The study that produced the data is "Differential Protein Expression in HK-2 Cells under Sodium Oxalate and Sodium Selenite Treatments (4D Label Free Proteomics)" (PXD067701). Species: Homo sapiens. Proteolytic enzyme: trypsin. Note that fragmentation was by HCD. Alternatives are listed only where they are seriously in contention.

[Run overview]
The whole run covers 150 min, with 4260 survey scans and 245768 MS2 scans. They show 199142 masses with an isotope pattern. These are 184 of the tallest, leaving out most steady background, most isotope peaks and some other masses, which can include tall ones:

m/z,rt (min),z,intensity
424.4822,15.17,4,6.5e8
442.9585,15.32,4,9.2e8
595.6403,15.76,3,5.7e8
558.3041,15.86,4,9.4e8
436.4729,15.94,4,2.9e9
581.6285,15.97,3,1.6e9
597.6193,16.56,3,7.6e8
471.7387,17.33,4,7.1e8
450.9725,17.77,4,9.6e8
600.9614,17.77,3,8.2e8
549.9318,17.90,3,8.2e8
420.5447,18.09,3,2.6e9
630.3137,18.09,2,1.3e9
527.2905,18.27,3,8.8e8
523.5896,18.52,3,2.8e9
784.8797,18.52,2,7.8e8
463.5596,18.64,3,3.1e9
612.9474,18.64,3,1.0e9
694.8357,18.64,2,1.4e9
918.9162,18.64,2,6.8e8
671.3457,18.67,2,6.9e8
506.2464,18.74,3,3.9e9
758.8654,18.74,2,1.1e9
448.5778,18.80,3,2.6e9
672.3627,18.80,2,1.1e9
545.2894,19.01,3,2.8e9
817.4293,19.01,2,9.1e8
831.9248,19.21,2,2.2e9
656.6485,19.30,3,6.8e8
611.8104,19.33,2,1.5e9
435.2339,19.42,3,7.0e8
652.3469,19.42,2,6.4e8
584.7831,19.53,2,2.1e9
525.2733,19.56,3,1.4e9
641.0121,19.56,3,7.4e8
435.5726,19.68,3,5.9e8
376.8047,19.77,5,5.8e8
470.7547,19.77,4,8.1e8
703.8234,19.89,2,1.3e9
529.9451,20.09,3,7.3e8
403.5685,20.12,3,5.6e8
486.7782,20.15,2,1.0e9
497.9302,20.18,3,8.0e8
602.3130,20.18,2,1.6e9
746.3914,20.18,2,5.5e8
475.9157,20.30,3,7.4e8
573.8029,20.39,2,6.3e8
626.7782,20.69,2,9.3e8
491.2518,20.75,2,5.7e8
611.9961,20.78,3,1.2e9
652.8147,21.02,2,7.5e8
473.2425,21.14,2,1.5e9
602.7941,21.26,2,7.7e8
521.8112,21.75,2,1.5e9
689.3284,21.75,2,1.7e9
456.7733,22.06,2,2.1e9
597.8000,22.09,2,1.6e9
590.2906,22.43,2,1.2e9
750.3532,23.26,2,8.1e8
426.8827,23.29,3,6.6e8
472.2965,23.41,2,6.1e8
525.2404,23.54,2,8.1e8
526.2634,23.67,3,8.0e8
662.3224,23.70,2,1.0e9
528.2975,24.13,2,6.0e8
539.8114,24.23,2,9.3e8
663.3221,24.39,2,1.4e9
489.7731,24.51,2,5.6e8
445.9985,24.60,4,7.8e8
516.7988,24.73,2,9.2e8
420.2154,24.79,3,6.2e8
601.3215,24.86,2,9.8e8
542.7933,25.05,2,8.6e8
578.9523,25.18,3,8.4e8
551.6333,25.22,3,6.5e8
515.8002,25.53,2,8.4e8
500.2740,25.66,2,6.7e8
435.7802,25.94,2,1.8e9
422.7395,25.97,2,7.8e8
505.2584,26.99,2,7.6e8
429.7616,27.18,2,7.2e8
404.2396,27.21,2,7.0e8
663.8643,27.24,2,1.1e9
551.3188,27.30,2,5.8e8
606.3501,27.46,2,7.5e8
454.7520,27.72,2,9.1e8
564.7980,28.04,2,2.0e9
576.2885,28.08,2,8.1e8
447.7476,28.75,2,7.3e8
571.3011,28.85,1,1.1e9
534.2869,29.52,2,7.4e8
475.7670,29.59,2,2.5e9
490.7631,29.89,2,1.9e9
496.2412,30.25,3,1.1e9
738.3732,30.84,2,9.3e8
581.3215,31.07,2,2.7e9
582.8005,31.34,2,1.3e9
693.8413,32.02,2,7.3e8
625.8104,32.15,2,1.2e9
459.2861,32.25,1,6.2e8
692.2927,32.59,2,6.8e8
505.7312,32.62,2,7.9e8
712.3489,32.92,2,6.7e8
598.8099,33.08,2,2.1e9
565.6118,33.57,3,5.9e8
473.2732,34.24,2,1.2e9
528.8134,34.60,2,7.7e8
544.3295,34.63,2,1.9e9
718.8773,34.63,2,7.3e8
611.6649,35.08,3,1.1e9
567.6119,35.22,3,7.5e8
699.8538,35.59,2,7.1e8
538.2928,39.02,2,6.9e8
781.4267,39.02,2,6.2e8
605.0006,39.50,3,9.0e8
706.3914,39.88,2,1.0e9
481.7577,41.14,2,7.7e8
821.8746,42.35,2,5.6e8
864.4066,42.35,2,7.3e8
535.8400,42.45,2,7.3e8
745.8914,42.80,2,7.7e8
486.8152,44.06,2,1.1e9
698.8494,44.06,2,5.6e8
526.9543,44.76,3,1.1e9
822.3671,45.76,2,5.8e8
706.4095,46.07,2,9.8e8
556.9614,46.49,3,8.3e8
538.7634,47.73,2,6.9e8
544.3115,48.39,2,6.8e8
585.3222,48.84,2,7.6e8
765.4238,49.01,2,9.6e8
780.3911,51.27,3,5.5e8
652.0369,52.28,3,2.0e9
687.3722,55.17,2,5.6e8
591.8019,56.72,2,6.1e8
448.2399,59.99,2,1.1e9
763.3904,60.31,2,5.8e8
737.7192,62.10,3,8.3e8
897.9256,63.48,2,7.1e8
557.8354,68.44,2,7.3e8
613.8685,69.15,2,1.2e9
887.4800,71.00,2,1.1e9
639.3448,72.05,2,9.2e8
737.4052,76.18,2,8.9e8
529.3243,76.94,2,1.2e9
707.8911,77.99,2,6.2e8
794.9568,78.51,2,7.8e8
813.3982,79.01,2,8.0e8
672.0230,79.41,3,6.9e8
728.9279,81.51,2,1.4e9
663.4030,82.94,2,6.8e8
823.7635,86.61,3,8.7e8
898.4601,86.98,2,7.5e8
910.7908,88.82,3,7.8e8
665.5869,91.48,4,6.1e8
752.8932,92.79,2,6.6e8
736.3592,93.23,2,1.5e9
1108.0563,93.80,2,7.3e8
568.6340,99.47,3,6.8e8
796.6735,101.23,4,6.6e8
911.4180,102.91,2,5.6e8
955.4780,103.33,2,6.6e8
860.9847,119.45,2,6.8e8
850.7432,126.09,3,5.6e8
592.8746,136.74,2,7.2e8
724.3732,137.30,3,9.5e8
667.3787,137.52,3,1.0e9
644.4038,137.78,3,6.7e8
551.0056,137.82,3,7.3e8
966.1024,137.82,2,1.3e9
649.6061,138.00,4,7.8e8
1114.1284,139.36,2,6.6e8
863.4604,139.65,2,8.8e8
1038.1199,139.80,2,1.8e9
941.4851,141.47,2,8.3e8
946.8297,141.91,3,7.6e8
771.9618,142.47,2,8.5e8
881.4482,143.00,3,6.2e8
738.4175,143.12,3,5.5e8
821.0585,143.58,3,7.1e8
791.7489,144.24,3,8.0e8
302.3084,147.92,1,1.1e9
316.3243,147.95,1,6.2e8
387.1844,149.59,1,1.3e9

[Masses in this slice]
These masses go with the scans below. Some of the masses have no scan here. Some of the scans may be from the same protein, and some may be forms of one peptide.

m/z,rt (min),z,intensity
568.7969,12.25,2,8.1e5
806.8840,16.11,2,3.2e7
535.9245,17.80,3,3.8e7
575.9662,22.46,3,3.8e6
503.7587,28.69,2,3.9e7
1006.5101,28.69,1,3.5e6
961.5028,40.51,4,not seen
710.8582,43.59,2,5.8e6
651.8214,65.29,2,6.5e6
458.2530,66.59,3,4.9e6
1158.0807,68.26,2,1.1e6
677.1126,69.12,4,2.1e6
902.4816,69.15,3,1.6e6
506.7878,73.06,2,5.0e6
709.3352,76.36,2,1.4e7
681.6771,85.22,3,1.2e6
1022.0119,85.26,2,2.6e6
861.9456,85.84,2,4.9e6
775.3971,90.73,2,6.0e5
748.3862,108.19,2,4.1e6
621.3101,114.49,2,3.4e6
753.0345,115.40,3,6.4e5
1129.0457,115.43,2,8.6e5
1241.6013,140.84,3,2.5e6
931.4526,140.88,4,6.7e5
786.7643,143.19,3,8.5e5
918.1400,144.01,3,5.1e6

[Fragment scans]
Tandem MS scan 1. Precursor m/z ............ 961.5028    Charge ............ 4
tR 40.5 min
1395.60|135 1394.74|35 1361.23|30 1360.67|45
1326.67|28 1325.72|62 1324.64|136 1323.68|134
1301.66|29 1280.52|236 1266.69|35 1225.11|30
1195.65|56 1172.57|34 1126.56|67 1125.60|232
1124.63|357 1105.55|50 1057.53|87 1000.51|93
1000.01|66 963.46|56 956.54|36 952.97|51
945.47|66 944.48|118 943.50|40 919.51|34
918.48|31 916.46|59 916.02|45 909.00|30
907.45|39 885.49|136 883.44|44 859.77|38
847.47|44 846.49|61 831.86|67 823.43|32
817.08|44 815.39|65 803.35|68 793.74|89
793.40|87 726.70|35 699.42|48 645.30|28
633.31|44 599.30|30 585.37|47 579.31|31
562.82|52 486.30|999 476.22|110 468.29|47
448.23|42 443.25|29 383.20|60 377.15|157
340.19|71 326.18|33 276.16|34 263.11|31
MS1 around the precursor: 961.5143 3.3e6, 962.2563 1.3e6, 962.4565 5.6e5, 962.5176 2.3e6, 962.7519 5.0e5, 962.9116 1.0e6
What each peak is: [(885.49, "y9"), (443.25, "y9(2+)"), (956.54, "y10 +A"), (1124.63, "y12 +PA"), (562.82, "y12(2+)"), (1195.65, "y13 +A"), (1266.69, "y14 +A"), (1394.74, "y15 +Q"), (448.23, "b8(2+)"), (1000.01, "b18(2+)"), (1105.55, "b21(2+) +PGG"), (793.40, "b23(3+) +PA"), (1225.11, "b24(2+) +A"), (817.08, "b24(3+)"), (859.77, "b25(3+) +Q"), (1324.64, "b26(2+) +A"), (883.44, "b26(3+)"), (1323.68, "y29-NH3(2+)"), (907.45, "b16-NH3(2+)"), (468.29, "internal-PGLSL"), (1000.51, "b18(2+) 13C")]
Peptide call: SLPQGHFQERPETHSVPAPGGPAAQAAPAAPGLSLGEGR, 60%
Source protein: Transcription termination factor 2 (TTF2, Q9UNY4), if the peptide is right

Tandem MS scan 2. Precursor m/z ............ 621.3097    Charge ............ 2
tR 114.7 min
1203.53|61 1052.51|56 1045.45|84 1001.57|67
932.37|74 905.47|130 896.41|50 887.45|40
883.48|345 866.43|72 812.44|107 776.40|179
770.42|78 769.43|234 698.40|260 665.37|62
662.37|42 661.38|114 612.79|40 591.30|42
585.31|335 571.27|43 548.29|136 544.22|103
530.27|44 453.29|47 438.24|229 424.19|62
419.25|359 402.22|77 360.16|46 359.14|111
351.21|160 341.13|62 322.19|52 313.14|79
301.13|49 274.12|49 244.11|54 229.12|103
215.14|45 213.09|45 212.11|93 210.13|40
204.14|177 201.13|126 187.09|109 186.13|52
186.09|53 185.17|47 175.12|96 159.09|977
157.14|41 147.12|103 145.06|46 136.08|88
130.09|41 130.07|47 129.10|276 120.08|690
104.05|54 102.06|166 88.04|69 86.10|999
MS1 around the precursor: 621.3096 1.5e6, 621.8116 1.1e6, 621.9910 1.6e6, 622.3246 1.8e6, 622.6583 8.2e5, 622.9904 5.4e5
What each peak is: [(147.12, "y1 +K"), (204.14, "y2 +G"), (351.21, "y3 +F"), (438.24, "y4 +S"), (585.31, "y5 +F"), (698.40, "y6 +I"), (769.43, "y7 +A"), (883.48, "y8 +N"), (359.14, "b3 +DGW"), (544.22, "b5 +NA"), (129.10, "y1-H2O"), (130.09, "y1-NH3"), (186.13, "y2-H2O"), (341.13, "b3-H2O"), (88.04, "a1"), (145.06, "a2"), (612.79, "prec-NH3(2+)"), (186.09, "internal-NA"), (244.11, "internal-GW"), (301.13, "internal-WN"), (86.10, "L/I immonium"), (120.08, "F immonium"), (159.09, "W immonium")]
Peptide call: DGWNAIFSFGK, 99%
Source protein: Sterol 26-hydroxylase, mitochondrial (CYP27A1, Q02318)

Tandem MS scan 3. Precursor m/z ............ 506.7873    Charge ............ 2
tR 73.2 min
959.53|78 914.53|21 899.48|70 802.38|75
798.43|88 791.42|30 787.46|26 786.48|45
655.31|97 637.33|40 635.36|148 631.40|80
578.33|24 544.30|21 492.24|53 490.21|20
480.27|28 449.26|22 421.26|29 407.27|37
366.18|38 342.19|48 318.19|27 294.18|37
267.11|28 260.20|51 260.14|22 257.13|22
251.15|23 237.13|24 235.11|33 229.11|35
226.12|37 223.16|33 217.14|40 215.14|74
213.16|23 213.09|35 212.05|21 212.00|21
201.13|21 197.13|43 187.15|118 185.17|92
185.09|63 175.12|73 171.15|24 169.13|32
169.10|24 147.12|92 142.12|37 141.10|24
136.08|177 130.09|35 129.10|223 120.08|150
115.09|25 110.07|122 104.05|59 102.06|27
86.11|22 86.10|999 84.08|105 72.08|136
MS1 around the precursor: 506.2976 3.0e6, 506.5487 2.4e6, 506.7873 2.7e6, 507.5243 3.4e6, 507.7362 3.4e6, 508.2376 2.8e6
What each peak is: [(147.12, "y1 +K"), (294.18, "y2 +F"), (407.27, "y3 +L"), (635.36, "y5 +PM"), (318.19, "y5(2+)"), (798.43, "y6 +Y"), (899.48, "y7 +T"), (215.14, "b2 +IT"), (129.10, "y1-H2O"), (130.09, "y1-NH3"), (197.13, "b2-H2O"), (187.15, "a2"), (229.11, "internal-PM"), (342.19, "internal-PML"), (84.08, "K-NH3 immonium"), (86.10, "L/I immonium"), (104.05, "M immonium"), (120.08, "F immonium"), (136.08, "Y immonium")]
Peptide call: ITYPMLFK, 99%
Source protein: Ubiquitin recognition factor in ER-associated degradation protein 1 (UFD1, Q92890)

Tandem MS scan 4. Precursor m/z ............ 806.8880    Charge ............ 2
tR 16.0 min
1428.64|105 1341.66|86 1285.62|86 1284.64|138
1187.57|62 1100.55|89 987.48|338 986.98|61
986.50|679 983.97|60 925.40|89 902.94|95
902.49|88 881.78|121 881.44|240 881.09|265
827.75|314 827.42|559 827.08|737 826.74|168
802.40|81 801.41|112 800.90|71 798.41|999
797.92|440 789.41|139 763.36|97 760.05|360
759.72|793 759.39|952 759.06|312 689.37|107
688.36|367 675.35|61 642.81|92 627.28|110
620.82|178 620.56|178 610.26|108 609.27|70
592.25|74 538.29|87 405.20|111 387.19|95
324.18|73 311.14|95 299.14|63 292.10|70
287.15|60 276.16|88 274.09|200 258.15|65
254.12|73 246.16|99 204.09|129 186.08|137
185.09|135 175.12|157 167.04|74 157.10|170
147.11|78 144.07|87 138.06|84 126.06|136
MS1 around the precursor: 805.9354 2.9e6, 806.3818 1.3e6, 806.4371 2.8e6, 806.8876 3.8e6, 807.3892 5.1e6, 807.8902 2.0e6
What each peak is: [(147.11, "y1 +K"), (276.16, "y2 +E"), (405.20, "y3 +E"), (688.36, "y6 +PSV"), (802.40, "y7 +N"), (986.50, "y9 +PS"), (1100.55, "y10 +N"), (1187.57, "y11 +S"), (1284.64, "y12 +P"), (642.81, "y12(2+)"), (1341.66, "y13 +G"), (1428.64, "y14 +S"), (763.36, "y15(2+) +P"), (185.09, "b2 +SP"), (627.28, "b7"), (925.40, "b10 +PSN"), (258.15, "y2-H2O"), (387.19, "y3-H2O"), (254.12, "b3-H2O"), (311.14, "b4-H2O"), (609.27, "b7-H2O"), (610.26, "b7-NH3"), (157.10, "a2"), (299.14, "internal-PSN")]
Peptide call: SPSGPSNPSNPSVEEK, 99%
Source protein: BRI3-binding protein (BRI3BP, Q8WY22)

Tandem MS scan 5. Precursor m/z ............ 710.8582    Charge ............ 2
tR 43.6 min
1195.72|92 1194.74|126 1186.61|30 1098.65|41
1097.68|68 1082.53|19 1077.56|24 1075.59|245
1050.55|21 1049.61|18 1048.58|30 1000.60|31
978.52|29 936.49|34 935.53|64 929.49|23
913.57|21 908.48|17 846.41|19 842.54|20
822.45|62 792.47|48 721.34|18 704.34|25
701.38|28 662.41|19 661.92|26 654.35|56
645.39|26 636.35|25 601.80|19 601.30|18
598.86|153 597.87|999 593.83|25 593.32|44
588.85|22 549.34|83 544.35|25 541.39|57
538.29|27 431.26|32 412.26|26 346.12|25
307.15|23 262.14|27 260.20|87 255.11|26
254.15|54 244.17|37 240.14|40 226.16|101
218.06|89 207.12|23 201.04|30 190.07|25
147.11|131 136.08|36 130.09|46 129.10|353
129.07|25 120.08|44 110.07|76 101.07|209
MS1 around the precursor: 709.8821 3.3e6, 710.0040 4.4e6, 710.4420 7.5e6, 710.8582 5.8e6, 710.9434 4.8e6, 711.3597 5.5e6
What each peak is: [(147.11, "y1 +K"), (260.20, "y2 +I"), (431.26, "y4 +GN"), (544.35, "y5 +L"), (645.39, "y6 +T"), (792.47, "y7 +F"), (978.52, "y9 +GE"), (1075.59, "y10 +P"), (538.29, "y10(2+)"), (218.06, "b2 +GC[Carbamidomethyl]"), (346.12, "b3 +Q"), (129.10, "y1-H2O"), (130.09, "y1-NH3"), (1186.61, "y11-NH3"), (593.32, "y11-H2O(2+)"), (190.07, "a2"), (101.07, "Q immonium"), (120.08, "F immonium")]
Peptide call: GC[Carbamidomethyl]QPGEFTLGNIK, 99%
Source protein: Neutrophil gelatinase-associated lipocalin (LCN2, P80188)

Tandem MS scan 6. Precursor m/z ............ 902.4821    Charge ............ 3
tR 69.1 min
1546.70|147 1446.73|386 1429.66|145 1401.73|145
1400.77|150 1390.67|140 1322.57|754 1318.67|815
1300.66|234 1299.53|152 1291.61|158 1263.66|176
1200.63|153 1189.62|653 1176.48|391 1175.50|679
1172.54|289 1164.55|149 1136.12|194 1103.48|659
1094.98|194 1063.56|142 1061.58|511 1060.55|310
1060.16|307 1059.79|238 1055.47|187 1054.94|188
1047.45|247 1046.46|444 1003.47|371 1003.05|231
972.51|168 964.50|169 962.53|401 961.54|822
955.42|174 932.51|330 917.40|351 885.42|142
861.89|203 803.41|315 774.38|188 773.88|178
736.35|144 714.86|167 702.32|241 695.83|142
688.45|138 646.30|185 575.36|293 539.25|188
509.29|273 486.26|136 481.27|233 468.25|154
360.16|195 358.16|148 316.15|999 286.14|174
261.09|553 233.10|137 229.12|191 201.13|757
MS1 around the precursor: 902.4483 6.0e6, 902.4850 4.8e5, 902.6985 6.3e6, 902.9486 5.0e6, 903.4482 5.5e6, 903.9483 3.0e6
What each peak is: [(509.29, "y4"), (961.54, "y9"), (481.27, "y9(2+)"), (1291.61, "b11"), (646.30, "b11(2+)"), (1390.67, "b12 +V"), (695.83, "b12(2+)"), (773.88, "b14(2+) +VG"), (774.38, "b14(2+) 13C")]
Peptide call: DPEIQEALHEEVVGVVPAGQVPQHK, 60%
Source protein: Sterol 26-hydroxylase, mitochondrial (CYP27A1, Q02318), if the peptide is right

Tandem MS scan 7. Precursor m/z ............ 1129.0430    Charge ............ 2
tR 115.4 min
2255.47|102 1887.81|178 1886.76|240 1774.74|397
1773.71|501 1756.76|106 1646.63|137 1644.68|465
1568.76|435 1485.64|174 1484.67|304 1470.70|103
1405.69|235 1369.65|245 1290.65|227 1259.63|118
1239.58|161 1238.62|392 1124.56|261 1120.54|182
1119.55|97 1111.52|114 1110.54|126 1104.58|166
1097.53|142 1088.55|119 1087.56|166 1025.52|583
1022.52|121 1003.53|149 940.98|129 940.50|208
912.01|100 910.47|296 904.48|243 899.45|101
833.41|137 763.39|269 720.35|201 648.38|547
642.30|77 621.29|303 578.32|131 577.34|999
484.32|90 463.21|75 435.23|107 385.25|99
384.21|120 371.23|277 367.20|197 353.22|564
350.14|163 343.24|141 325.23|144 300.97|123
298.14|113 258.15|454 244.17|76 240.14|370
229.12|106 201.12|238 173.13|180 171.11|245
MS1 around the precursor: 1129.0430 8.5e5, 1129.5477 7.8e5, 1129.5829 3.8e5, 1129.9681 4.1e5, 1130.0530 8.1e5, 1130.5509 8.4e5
What each peak is: [(367.20, "y3 +GYK"), (577.34, "y5 +PL"), (648.38, "y6 +A"), (763.39, "y7 +D"), (910.47, "y8 +F"), (1025.52, "y9 +D"), (1124.56, "y10 +V"), (1238.62, "y11 +N"), (1369.65, "y12 +M"), (1484.67, "y13 +D"), (1644.68, "y14 +C[Carbamidomethyl]"), (171.11, "b2 +AV"), (258.15, "b3 +S"), (371.23, "b4 +I"), (484.32, "b5 +I"), (1756.76, "y15-NH3"), (240.14, "b3-H2O"), (353.22, "b4-H2O"), (343.24, "a4"), (1120.54, "prec-NH3(2+)"), (173.13, "internal-SI-CO"), (201.12, "internal-SI")]
Peptide call: AVSIIEC[Carbamidomethyl]DMNVDFDAPLGYK, 99%
Source protein: Ubiquitin recognition factor in ER-associated degradation protein 1 (UFD1, Q92890)

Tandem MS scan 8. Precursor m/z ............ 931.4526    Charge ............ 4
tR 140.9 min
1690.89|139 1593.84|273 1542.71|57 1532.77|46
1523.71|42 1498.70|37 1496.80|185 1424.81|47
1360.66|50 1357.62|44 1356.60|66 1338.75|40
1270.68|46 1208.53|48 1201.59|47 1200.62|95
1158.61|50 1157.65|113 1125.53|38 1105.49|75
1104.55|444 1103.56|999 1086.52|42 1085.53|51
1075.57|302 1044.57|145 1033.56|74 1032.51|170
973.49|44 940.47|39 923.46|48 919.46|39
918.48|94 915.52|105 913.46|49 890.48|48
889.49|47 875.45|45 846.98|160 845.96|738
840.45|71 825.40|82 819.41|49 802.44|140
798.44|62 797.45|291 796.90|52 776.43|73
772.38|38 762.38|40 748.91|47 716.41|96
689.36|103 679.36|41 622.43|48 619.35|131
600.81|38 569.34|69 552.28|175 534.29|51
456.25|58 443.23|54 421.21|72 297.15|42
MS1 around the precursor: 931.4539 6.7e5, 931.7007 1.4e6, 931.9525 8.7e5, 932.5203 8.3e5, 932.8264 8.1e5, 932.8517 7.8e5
What each peak is: [(825.40, "y7"), (1542.71, "y13"), (1208.53, "b12")]
Peptide call: HGVITGQDGVEDYFTLYADVPLNDMFGYSTELR, 45%
Source protein: Elongation factor G, mitochondrial (GFM1, Q96RP9), if the peptide is right

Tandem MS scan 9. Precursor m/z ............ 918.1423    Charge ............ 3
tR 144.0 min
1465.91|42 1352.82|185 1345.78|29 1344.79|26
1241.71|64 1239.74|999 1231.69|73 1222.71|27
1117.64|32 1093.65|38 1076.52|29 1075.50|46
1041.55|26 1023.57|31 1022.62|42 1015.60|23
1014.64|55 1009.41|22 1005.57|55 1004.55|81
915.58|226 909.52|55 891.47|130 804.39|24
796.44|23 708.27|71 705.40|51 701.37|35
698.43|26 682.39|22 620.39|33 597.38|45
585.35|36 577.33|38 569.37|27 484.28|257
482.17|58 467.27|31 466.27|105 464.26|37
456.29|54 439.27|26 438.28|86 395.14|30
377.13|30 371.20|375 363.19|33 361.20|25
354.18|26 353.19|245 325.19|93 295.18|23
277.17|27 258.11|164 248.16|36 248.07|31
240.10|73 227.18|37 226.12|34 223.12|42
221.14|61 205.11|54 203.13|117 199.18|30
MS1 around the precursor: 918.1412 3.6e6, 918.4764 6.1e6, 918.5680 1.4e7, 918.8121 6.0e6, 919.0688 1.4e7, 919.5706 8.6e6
What each peak is: [(248.16, "y2 +TK"), (363.19, "y3 +D"), (577.33, "y5 +LT"), (891.47, "y7 +WQ"), (1004.55, "y8 +I"), (1117.64, "y9 +L"), (1231.69, "y10 +N"), (1344.79, "y11 +L"), (248.07, "b2 +C[Carbamidomethyl]S"), (395.14, "b3 +F"), (482.17, "b4 +S"), (708.27, "b6 +PE"), (1009.41, "b9 +PGF"), (377.13, "b3-H2O")]
Peptide call: C[Carbamidomethyl]SFSPEPGFSLAQLNLIWQLTDTK, 99%
Source protein: CD276 antigen (CD276, Q5ZPR3)

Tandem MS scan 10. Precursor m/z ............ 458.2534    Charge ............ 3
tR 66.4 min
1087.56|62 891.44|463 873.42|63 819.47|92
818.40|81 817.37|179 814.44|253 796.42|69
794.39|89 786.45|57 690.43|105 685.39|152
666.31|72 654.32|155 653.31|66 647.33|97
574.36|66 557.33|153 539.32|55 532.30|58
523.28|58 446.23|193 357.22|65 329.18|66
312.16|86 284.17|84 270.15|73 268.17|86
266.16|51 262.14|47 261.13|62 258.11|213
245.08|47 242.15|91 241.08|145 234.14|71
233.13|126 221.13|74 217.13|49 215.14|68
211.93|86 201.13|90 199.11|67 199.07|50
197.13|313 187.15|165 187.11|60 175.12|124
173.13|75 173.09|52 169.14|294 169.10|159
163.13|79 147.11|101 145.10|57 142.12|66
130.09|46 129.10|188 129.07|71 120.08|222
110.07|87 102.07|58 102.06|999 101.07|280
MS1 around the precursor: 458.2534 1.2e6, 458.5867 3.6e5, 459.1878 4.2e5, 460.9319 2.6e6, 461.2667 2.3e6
What each peak is: [(147.11, "y1 +K"), (284.17, "y2 +H"), (532.30, "y4 +FT"), (647.33, "y5 +D"), (794.39, "y6 +F"), (891.44, "y7 +P"), (446.23, "y7(2+)"), (1087.56, "y9 +PV"), (215.14, "b2 +IT"), (129.10, "y1-H2O"), (130.09, "y1-NH3"), (873.42, "y7-H2O"), (197.13, "b2-H2O"), (268.17, "b3-H2O"), (187.15, "a2"), (270.15, "internal-TAP"), (110.07, "H immonium"), (120.08, "F immonium")]
Peptide call: ITAPVPFDFTHK, 99%
Source protein: Elongation factor G, mitochondrial (GFM1, Q96RP9)

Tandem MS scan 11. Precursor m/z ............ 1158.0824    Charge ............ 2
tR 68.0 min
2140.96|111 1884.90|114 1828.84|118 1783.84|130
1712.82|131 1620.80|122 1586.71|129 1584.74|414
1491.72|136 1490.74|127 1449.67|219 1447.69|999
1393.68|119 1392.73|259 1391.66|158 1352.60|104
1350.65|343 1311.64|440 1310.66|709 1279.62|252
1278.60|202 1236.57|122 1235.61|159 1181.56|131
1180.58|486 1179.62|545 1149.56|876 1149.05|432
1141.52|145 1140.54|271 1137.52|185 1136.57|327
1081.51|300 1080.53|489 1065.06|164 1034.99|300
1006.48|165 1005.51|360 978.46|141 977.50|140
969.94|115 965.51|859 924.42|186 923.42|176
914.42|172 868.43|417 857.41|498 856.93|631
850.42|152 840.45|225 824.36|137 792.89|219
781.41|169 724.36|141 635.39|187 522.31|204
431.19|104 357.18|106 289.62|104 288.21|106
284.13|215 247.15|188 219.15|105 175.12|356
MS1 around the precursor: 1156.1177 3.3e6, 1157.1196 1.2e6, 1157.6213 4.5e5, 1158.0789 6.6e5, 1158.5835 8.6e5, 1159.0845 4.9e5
What each peak is: [(175.12, "y1 +R"), (288.21, "y2 +I"), (522.31, "y4 +SF"), (635.39, "y5 +I"), (965.51, "y8 +SNE"), (1080.53, "y9 +D"), (1179.62, "y10 +V"), (1310.66, "y11 +M"), (1447.69, "y12 +H"), (724.36, "y12(2+)"), (1584.74, "y13 +H"), (792.89, "y13(2+)"), (1712.82, "y15 +GA"), (856.93, "y15(2+)"), (914.42, "y16(2+) +D"), (978.46, "y17(2+) +Q"), (1034.99, "y18(2+) +L"), (247.15, "b2 +FV"), (868.43, "b8"), (1005.51, "b9 +H"), (1235.61, "b11 +MV"), (1350.65, "b12 +D"), (969.94, "y17-NH3(2+)"), (850.42, "b8-H2O"), (219.15, "a2"), (840.45, "a8"), (977.50, "a9"), (1149.05, "prec-H2O(2+)"), (1149.56, "prec-NH3(2+)"), (357.18, "internal-LQD")]
Peptide call: FVLQDGAHHMVDSNEISFIR, 99%
Source protein: Elongation factor G, mitochondrial (GFM1, Q96RP9)

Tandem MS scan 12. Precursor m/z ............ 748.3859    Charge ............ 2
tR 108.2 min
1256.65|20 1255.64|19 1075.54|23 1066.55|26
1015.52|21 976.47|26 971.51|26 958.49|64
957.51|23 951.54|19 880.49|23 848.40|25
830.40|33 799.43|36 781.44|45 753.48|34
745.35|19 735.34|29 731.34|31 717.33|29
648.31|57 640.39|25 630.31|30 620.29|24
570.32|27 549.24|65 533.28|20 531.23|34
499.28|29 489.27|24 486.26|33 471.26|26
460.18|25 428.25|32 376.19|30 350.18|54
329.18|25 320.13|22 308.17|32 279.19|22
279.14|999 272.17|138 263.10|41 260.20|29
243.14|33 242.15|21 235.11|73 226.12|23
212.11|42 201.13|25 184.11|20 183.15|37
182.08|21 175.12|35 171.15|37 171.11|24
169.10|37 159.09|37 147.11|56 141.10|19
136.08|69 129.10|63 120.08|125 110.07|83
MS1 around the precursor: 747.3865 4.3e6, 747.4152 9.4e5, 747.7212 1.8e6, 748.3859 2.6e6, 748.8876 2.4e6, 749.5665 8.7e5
What each peak is: [(182.08, "y1 +Y"), (279.14, "y2 +P"), (350.18, "y3 +A"), (263.10, "b2 +DF"), (320.13, "b3 +G"), (549.24, "b6 +SAA"), (648.31, "b7 +V"), (735.34, "b8 +S"), (848.40, "b9 +L"), (976.47, "b10 +Q"), (1075.54, "b11 +V"), (460.18, "b5-H2O"), (531.23, "b6-H2O"), (630.31, "b7-H2O"), (717.33, "b8-H2O"), (830.40, "b9-H2O"), (958.49, "b10-H2O"), (235.11, "a2"), (141.10, "internal-AP-CO"), (169.10, "internal-AP"), (171.11, "internal-AV"), (201.13, "internal-SL"), (242.15, "internal-LQ"), (329.18, "internal-SLQ"), (428.25, "internal-VSLQ"), (120.08, "F immonium"), (136.08, "Y immonium")]
Peptide call: DFGSAAVSLQVAAPY, 99%
Source protein: CD276 antigen (CD276, Q5ZPR3)

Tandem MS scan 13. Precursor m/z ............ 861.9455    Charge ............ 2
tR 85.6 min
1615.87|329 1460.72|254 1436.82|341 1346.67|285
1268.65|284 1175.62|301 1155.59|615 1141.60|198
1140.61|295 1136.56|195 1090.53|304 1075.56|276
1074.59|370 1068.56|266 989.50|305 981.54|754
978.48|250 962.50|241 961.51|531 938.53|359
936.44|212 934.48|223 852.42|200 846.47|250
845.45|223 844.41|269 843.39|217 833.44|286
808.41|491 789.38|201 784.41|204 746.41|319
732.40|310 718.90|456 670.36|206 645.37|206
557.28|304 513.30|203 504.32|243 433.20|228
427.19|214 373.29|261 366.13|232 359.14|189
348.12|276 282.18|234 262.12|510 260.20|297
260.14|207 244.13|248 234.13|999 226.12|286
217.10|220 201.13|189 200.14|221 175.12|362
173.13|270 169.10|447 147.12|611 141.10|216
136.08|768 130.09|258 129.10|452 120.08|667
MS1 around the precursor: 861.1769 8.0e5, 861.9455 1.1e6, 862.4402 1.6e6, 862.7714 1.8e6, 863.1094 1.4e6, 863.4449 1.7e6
What each peak is: [(175.12, "y1 +R"), (645.37, "y6"), (732.40, "y7 +S"), (833.44, "y8 +T"), (934.48, "y9 +T"), (1136.56, "y11 +SD"), (201.13, "b2 +SL"), (789.38, "b8"), (173.13, "a2")]
Peptide call: SLLGDTSDTTSTGLAQR, 80%
Source protein: Proteasome assembly chaperone 4 (PSMG4, Q5JS54), if the peptide is right

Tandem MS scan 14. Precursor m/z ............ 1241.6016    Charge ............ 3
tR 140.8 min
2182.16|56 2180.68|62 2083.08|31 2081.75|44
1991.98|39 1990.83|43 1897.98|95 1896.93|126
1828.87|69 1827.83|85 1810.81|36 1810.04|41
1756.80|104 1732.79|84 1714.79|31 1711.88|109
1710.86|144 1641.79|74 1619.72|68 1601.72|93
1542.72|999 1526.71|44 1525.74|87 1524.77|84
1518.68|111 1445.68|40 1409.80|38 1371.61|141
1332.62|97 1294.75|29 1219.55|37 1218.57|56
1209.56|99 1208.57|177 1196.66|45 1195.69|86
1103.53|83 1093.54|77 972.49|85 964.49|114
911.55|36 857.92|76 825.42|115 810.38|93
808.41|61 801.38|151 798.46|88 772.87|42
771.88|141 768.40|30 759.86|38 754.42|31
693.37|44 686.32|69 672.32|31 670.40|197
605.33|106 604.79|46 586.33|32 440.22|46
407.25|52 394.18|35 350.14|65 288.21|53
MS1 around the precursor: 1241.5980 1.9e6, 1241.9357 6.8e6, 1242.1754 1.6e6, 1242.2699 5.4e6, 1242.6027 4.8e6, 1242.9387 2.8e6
What each peak is: [(288.21, "y2 +LR"), (605.33, "y5 +STE"), (768.40, "y6 +Y"), (825.42, "y7 +G"), (972.49, "y8 +F"), (1103.53, "y9 +M"), (1218.57, "y10 +D"), (1332.62, "y11 +N"), (1445.68, "y12 +L"), (1542.72, "y13 +P"), (771.88, "y13(2+)"), (1641.79, "y14 +V"), (1756.80, "y15 +D"), (1827.83, "y16 +A"), (407.25, "b4"), (693.37, "b7 +TGQ"), (808.41, "b8 +D"), (964.49, "b10 +GV"), (1093.54, "b11 +E"), (1208.57, "b12 +D"), (604.79, "b12(2+)"), (1371.61, "b13 +Y"), (686.32, "b13(2+)"), (1518.68, "b14 +F"), (759.86, "b14(2+)"), (1619.72, "b15 +T"), (810.38, "b15(2+)"), (1732.79, "b16 +L"), (1525.74, "y13-NH3"), (1810.81, "y16-NH3"), (1601.72, "b15-H2O"), (801.38, "b15-H2O(2+)"), (1714.79, "b16-H2O"), (857.92, "b16-H2O(2+)"), (350.14, "internal-YAD"), (440.22, "internal-PLND")]
Peptide call: HGVITGQDGVEDYFTLYADVPLNDMFGYSTELR, 99%
Source protein: Elongation factor G, mitochondrial (GFM1, Q96RP9)

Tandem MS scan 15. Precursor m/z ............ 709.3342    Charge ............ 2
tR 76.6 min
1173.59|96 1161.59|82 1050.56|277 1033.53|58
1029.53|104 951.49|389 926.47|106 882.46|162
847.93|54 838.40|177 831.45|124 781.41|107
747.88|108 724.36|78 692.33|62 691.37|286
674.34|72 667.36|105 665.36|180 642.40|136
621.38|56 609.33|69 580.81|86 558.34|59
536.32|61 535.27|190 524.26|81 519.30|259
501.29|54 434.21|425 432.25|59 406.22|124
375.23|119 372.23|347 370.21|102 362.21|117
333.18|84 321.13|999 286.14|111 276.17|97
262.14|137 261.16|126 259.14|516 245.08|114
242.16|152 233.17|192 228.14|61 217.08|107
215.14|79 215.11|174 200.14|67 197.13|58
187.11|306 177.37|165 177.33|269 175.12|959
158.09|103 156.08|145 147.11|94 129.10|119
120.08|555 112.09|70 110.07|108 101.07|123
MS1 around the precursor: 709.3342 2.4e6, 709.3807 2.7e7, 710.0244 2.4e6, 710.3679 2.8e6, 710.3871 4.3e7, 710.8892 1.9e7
What each peak is: [(175.12, "y1 +R"), (621.38, "y5"), (781.41, "y6 +C[Carbamidomethyl]"), (882.46, "y7 +T"), (1029.53, "y8 +F"), (1173.59, "y10 +GS"), (245.08, "b2 +DE"), (158.09, "y1-NH3"), (217.08, "a2"), (112.09, "R-NH3 immonium"), (120.08, "F immonium")]
Peptide call: DEGSFTC[Carbamidomethyl]FVSIR, 99%
Source protein: CD276 antigen (CD276, Q5ZPR3)

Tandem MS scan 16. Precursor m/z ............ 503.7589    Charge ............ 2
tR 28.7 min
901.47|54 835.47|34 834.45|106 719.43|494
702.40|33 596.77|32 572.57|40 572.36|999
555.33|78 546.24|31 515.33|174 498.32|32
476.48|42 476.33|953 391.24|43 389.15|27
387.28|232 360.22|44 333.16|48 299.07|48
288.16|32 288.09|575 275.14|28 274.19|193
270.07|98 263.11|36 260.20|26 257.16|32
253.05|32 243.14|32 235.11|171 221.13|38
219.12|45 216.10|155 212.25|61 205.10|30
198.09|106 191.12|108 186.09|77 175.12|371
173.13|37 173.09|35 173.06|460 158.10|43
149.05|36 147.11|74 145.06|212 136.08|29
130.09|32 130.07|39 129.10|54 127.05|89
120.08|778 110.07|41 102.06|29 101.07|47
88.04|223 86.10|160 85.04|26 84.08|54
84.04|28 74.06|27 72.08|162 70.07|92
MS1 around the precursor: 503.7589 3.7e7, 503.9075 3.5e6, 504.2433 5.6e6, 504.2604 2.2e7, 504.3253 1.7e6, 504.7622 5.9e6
What each peak is: [(175.12, "y1 +R"), (274.19, "y2 +V"), (387.28, "y3 +I"), (515.33, "y4 +Q"), (572.36, "y5 +G"), (719.43, "y6 +F"), (360.22, "y6(2+)"), (834.45, "y7 +D"), (173.06, "b2 +DG"), (288.09, "b3 +D"), (158.10, "y1-NH3"), (257.16, "y2-NH3"), (555.33, "y5-NH3"), (702.40, "y6-NH3"), (270.07, "b3-H2O"), (88.04, "a1"), (145.06, "a2"), (186.09, "internal-GQ"), (205.10, "internal-FG"), (235.11, "internal-DF-CO"), (263.11, "internal-DF"), (333.16, "internal-FGQ"), (72.08, "V immonium"), (84.04, "Q-NH3 immonium"), (86.10, "L/I immonium"), (101.07, "Q immonium"), (120.08, "F immonium")]
Peptide call: DGDFGQIVR, 99%
Source protein: Elongation factor G, mitochondrial (GFM1, Q96RP9)

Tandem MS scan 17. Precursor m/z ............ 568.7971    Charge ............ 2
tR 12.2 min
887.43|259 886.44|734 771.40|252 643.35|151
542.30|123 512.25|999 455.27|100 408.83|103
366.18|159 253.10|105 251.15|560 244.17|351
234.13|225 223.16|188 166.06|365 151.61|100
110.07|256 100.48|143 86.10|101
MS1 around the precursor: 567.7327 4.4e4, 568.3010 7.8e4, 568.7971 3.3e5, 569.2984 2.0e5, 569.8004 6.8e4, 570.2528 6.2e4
What each peak is: nothing assigned
Peptide call: not identified

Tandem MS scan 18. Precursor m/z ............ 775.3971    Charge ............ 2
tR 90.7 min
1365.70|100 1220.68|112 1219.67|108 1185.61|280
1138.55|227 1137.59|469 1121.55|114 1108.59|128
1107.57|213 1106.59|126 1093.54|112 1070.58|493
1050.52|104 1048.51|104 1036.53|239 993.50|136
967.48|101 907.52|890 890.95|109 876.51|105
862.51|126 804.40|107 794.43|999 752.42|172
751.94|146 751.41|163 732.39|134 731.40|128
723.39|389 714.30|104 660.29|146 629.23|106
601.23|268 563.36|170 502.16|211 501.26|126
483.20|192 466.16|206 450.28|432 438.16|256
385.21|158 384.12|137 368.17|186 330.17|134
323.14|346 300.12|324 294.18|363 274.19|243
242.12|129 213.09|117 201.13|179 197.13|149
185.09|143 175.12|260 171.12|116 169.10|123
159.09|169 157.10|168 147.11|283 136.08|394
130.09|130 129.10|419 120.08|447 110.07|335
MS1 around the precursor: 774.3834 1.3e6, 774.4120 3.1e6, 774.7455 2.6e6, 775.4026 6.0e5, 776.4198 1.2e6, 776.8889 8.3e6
What each peak is: [(175.12, "y1 +R"), (876.51, "y7"), (1036.53, "y8 +C[Carbamidomethyl]"), (1137.59, "y9 +T"), (1365.70, "y11 +DI"), (185.09, "b2 +SP"), (157.10, "a2"), (120.08, "F immonium")]
Peptide call: SPDITC[Carbamidomethyl]VFLNVER, 80%
Source protein: Putative GTP-binding protein 6 (GTPBP6, O43824), if the peptide is right

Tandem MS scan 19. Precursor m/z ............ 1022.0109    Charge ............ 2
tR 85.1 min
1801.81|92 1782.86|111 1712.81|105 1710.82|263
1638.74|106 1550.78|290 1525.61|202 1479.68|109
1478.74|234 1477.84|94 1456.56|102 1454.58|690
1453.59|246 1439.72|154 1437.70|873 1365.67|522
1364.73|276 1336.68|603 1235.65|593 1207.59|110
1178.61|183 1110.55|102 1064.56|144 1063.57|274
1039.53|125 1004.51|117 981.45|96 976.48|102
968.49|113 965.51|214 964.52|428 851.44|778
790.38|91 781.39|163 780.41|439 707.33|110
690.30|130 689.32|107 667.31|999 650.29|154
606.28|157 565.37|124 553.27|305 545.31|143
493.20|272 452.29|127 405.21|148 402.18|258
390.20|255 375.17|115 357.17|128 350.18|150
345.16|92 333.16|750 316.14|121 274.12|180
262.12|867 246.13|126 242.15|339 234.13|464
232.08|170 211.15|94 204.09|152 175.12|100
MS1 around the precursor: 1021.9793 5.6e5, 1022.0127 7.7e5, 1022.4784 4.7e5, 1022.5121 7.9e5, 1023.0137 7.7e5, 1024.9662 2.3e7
What each peak is: [(390.20, "y3 +NEK"), (553.27, "y4 +Y"), (667.31, "y5 +N"), (780.41, "y6 +I"), (851.44, "y7 +A"), (964.52, "y8 +I"), (1063.57, "y9 +V"), (1178.61, "y10 +D"), (1235.65, "y11 +G"), (1336.68, "y12 +T"), (1437.70, "y13 +T"), (1550.78, "y14 +L"), (1710.82, "y15 +C[Carbamidomethyl]"), (262.12, "b2 +NF"), (333.16, "b3 +A"), (493.20, "b4 +C[Carbamidomethyl]"), (606.28, "b5 +L"), (707.33, "b6 +T"), (650.29, "y5-NH3"), (316.14, "b3-NH3"), (689.32, "b6-H2O"), (690.30, "b6-NH3"), (234.13, "a2"), (232.08, "internal-AC[Carbamidomethyl]"), (246.13, "internal-C[Carbamidomethyl]L-CO"), (274.12, "internal-C[Carbamidomethyl]L"), (345.16, "internal-AC[Carbamidomethyl]L"), (357.17, "internal-C[Carbamidomethyl]LT-H2O"), (375.17, "internal-C[Carbamidomethyl]LT")]
Peptide call: NFAC[Carbamidomethyl]LTTGDVIAINYNEK, 99%
Source protein: Ubiquitin recognition factor in ER-associated degradation protein 1 (UFD1, Q92890)

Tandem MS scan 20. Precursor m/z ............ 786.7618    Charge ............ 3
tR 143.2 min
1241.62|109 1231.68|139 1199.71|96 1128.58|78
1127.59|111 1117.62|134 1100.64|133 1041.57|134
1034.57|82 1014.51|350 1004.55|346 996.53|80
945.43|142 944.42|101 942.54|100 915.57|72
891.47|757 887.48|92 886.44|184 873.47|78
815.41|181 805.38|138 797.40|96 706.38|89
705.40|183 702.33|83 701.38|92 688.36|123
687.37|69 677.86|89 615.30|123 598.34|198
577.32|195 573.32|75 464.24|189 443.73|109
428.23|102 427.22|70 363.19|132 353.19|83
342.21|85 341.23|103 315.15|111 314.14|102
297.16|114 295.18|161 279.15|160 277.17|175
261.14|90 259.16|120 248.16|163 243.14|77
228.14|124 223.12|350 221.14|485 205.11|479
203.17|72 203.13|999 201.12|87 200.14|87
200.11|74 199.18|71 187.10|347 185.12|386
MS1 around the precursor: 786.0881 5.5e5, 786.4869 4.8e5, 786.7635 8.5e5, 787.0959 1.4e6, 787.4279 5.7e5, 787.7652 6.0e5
Against scan 9, this peptide measures about 394.14 Da lighter. Recurring here: scan 9's y2, y3, y5, y7, y8, y9 and y10.
What each peak is: [(248.16, "y2 +TK"), (363.19, "y3 +D"), (464.24, "y4 +T"), (577.32, "y5 +L"), (705.40, "y6 +Q"), (353.19, "y6(2+)"), (891.47, "y7 +W"), (1004.55, "y8 +I"), (1117.62, "y9 +L"), (1231.68, "y10 +N"), (314.14, "b3 +SPE"), (615.30, "b6 +PGF"), (702.33, "b7 +S"), (815.41, "b8 +L"), (886.44, "b9 +A"), (1014.51, "b10 +Q"), (1127.59, "b11 +L"), (1241.62, "b12 +N"), (687.37, "y6-H2O"), (688.36, "y6-NH3"), (873.47, "y7-H2O"), (797.40, "b8-H2O"), (428.23, "internal-IWQ")]
Peptide call: SPEPGFSLAQLNLIWQLTDTK, 99%
Source protein: CD276 antigen (CD276, Q5ZPR3)

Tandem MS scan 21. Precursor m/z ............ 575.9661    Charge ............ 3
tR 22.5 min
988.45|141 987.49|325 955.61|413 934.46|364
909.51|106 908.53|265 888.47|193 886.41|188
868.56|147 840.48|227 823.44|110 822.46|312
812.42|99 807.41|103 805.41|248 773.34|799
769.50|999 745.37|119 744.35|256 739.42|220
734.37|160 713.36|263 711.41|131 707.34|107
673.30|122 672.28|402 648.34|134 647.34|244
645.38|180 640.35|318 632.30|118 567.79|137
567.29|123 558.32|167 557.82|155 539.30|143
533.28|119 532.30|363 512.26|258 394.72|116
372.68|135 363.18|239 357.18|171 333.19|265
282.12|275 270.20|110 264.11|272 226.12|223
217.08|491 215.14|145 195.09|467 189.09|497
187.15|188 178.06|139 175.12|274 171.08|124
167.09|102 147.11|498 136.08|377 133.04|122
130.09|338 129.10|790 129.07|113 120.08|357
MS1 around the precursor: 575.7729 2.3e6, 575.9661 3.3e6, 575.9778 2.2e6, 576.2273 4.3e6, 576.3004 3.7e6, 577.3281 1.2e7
What each peak is: [(175.12, "y1 +R"), (512.26, "y4 +SSY"), (672.28, "y5 +C[Carbamidomethyl]"), (773.34, "y6 +T"), (886.41, "y7 +I"), (987.49, "y8 +T"), (270.20, "b2 +LR"), (539.30, "b5 +PGD"), (640.35, "b6 +T"), (739.42, "b7 +V"), (840.48, "b8 +T"), (822.46, "b8-H2O"), (823.44, "b8-NH3"), (133.04, "C(cam) immonium"), (136.08, "Y immonium")]
Peptide call: LRPGDTVTITC[Carbamidomethyl]SSYR, 99%
Source protein: CD276 antigen (CD276, Q5ZPR3)

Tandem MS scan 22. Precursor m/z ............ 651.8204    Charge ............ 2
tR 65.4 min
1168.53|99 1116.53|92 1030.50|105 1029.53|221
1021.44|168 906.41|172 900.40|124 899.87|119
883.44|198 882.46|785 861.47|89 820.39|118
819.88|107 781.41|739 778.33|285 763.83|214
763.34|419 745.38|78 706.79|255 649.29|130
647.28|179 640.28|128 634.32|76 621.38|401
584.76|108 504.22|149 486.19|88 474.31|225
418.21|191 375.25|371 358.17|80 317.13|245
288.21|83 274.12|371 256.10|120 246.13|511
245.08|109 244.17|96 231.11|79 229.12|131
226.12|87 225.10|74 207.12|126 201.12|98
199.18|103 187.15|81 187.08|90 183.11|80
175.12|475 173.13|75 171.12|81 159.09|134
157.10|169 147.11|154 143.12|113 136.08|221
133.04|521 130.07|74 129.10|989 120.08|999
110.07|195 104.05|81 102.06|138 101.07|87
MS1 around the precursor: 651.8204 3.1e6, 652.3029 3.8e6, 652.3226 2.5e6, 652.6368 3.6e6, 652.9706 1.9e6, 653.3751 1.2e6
Against scan 15, this peptide measures about 115.03 Da lighter. Shared peaks include scan 15's y1, y5, y6, y7 and y8.
What each peak is: [(175.12, "y1 +R"), (288.21, "y2 +I"), (474.31, "y4 +VS"), (621.38, "y5 +F"), (781.41, "y6 +C[Carbamidomethyl]"), (882.46, "y7 +T"), (1029.53, "y8 +F"), (187.08, "b2 +EG"), (256.10, "b3-H2O"), (504.22, "b5-H2O"), (102.06, "a1"), (120.08, "F immonium"), (133.04, "C(cam) immonium")]
Peptide call: EGSFTC[Carbamidomethyl]FVSIR, 99%
Source protein: CD276 antigen (CD276, Q5ZPR3)

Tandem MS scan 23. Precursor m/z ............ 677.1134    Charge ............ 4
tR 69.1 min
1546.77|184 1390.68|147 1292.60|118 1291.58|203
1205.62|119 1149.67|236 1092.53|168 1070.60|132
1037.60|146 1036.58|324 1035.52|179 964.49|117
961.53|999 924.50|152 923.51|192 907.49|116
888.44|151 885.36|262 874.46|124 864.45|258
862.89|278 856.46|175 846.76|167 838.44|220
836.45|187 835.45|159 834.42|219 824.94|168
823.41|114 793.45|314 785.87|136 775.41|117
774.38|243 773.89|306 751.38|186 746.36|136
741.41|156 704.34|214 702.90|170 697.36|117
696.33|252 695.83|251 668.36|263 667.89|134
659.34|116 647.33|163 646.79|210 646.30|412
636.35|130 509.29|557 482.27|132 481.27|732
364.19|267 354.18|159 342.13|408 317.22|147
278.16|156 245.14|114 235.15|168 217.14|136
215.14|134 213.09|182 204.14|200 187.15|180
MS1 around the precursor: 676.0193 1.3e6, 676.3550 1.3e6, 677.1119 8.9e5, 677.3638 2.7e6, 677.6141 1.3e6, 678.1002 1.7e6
What each peak is: [(509.29, "y4"), (793.45, "y7 +GQV"), (864.45, "y8 +A"), (961.53, "y9 +P"), (481.27, "y9(2+)"), (213.09, "b2 +DP"), (342.13, "b3 +E"), (1291.58, "b11"), (646.30, "b11(2+)"), (1390.68, "b12 +V"), (695.83, "b12(2+)"), (1546.77, "b14 +VG"), (773.89, "b14(2+)"), (823.41, "b15(2+) +V"), (696.33, "b12(2+) 13C")]
Peptide call: DPEIQEALHEEVVGVVPAGQVPQHK, 90%
Source protein: Sterol 26-hydroxylase, mitochondrial (CYP27A1, Q02318)
Probable co-eluting peptide: HTC[Carbamidomethyl]EQGDGVGPYGWEFHDGLSFGR [z=4] - y6 636.35, y7 751.38, y8 888.44, y9 1035.52

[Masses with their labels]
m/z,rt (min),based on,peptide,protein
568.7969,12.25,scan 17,unassigned,-
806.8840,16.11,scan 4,SPSGPSNPSNPSVEEK,BRI3BP
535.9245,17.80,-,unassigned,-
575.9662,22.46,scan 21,LRPGDTVTITC[Carbamidomethyl]SSYR,CD276
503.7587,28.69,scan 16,DGDFGQIVR,GFM1
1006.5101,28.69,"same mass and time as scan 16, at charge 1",DGDFGQIVR,GFM1
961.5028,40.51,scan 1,SLPQGHFQERPETHSVPAPGGPAAQAAPAAPGLSLGEGR (uncertain),"TTF2, if the peptide is right"
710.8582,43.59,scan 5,GC[Carbamidomethyl]QPGEFTLGNIK,LCN2
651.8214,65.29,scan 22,EGSFTC[Carbamidomethyl]FVSIR,CD276
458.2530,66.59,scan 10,ITAPVPFDFTHK,GFM1
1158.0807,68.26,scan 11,FVLQDGAHHMVDSNEISFIR,GFM1
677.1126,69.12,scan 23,DPEIQEALHEEVVGVVPAGQVPQHK,CYP27A1
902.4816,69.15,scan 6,DPEIQEALHEEVVGVVPAGQVPQHK (uncertain),"CYP27A1, if the peptide is right"
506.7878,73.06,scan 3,ITYPMLFK,UFD1
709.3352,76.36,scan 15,DEGSFTC[Carbamidomethyl]FVSIR,CD276
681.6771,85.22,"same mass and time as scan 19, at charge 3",NFAC[Carbamidomethyl]LTTGDVIAINYNEK,UFD1
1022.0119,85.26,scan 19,NFAC[Carbamidomethyl]LTTGDVIAINYNEK,UFD1
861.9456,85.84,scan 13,SLLGDTSDTTSTGLAQR (uncertain),"PSMG4, if the peptide is right"
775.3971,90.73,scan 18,SPDITC[Carbamidomethyl]VFLNVER (uncertain),"GTPBP6, if the peptide is right"
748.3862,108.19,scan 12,DFGSAAVSLQVAAPY,CD276
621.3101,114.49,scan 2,DGWNAIFSFGK,CYP27A1
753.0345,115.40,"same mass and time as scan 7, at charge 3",AVSIIEC[Carbamidomethyl]DMNVDFDAPLGYK,UFD1
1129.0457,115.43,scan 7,AVSIIEC[Carbamidomethyl]DMNVDFDAPLGYK,UFD1
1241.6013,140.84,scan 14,HGVITGQDGVEDYFTLYADVPLNDMFGYSTELR,GFM1
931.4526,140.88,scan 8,HGVITGQDGVEDYFTLYADVPLNDMFGYSTELR (only a guess),"GFM1, if the peptide is right"
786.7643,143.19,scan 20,SPEPGFSLAQLNLIWQLTDTK,CD276
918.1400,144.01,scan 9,C[Carbamidomethyl]SFSPEPGFSLAQLNLIWQLTDTK,CD276

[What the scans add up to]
- Scans 2 and 23: 2 peptides of Sterol 26-hydroxylase, mitochondrial (CYP27A1, Q02318). These scans cover residues 273-283 and 354-378 of its 531 residues. Scan 6 may belong here too.
- Scans 3, 7 and 19: 3 peptides of Ubiquitin recognition factor in ER-associated degradation protein 1 (UFD1, Q92890). These scans cover residues 61-68, 148-165 and 179-198 of its 307 residues.
- Scans 9, 12, 15, 20, 21 and 22: 6 peptides of CD276 antigen (CD276, Q5ZPR3). These scans cover residues 50-73, 116-142 and 373-387 of its 534 residues.
- Scans 10, 11, 14 and 16: 4 peptides of Elongation factor G, mitochondrial (GFM1, Q96RP9). These scans cover residues 226-234, 529-540, 609-628 and 672-704 of its 751 residues. Scan 8 may belong here too.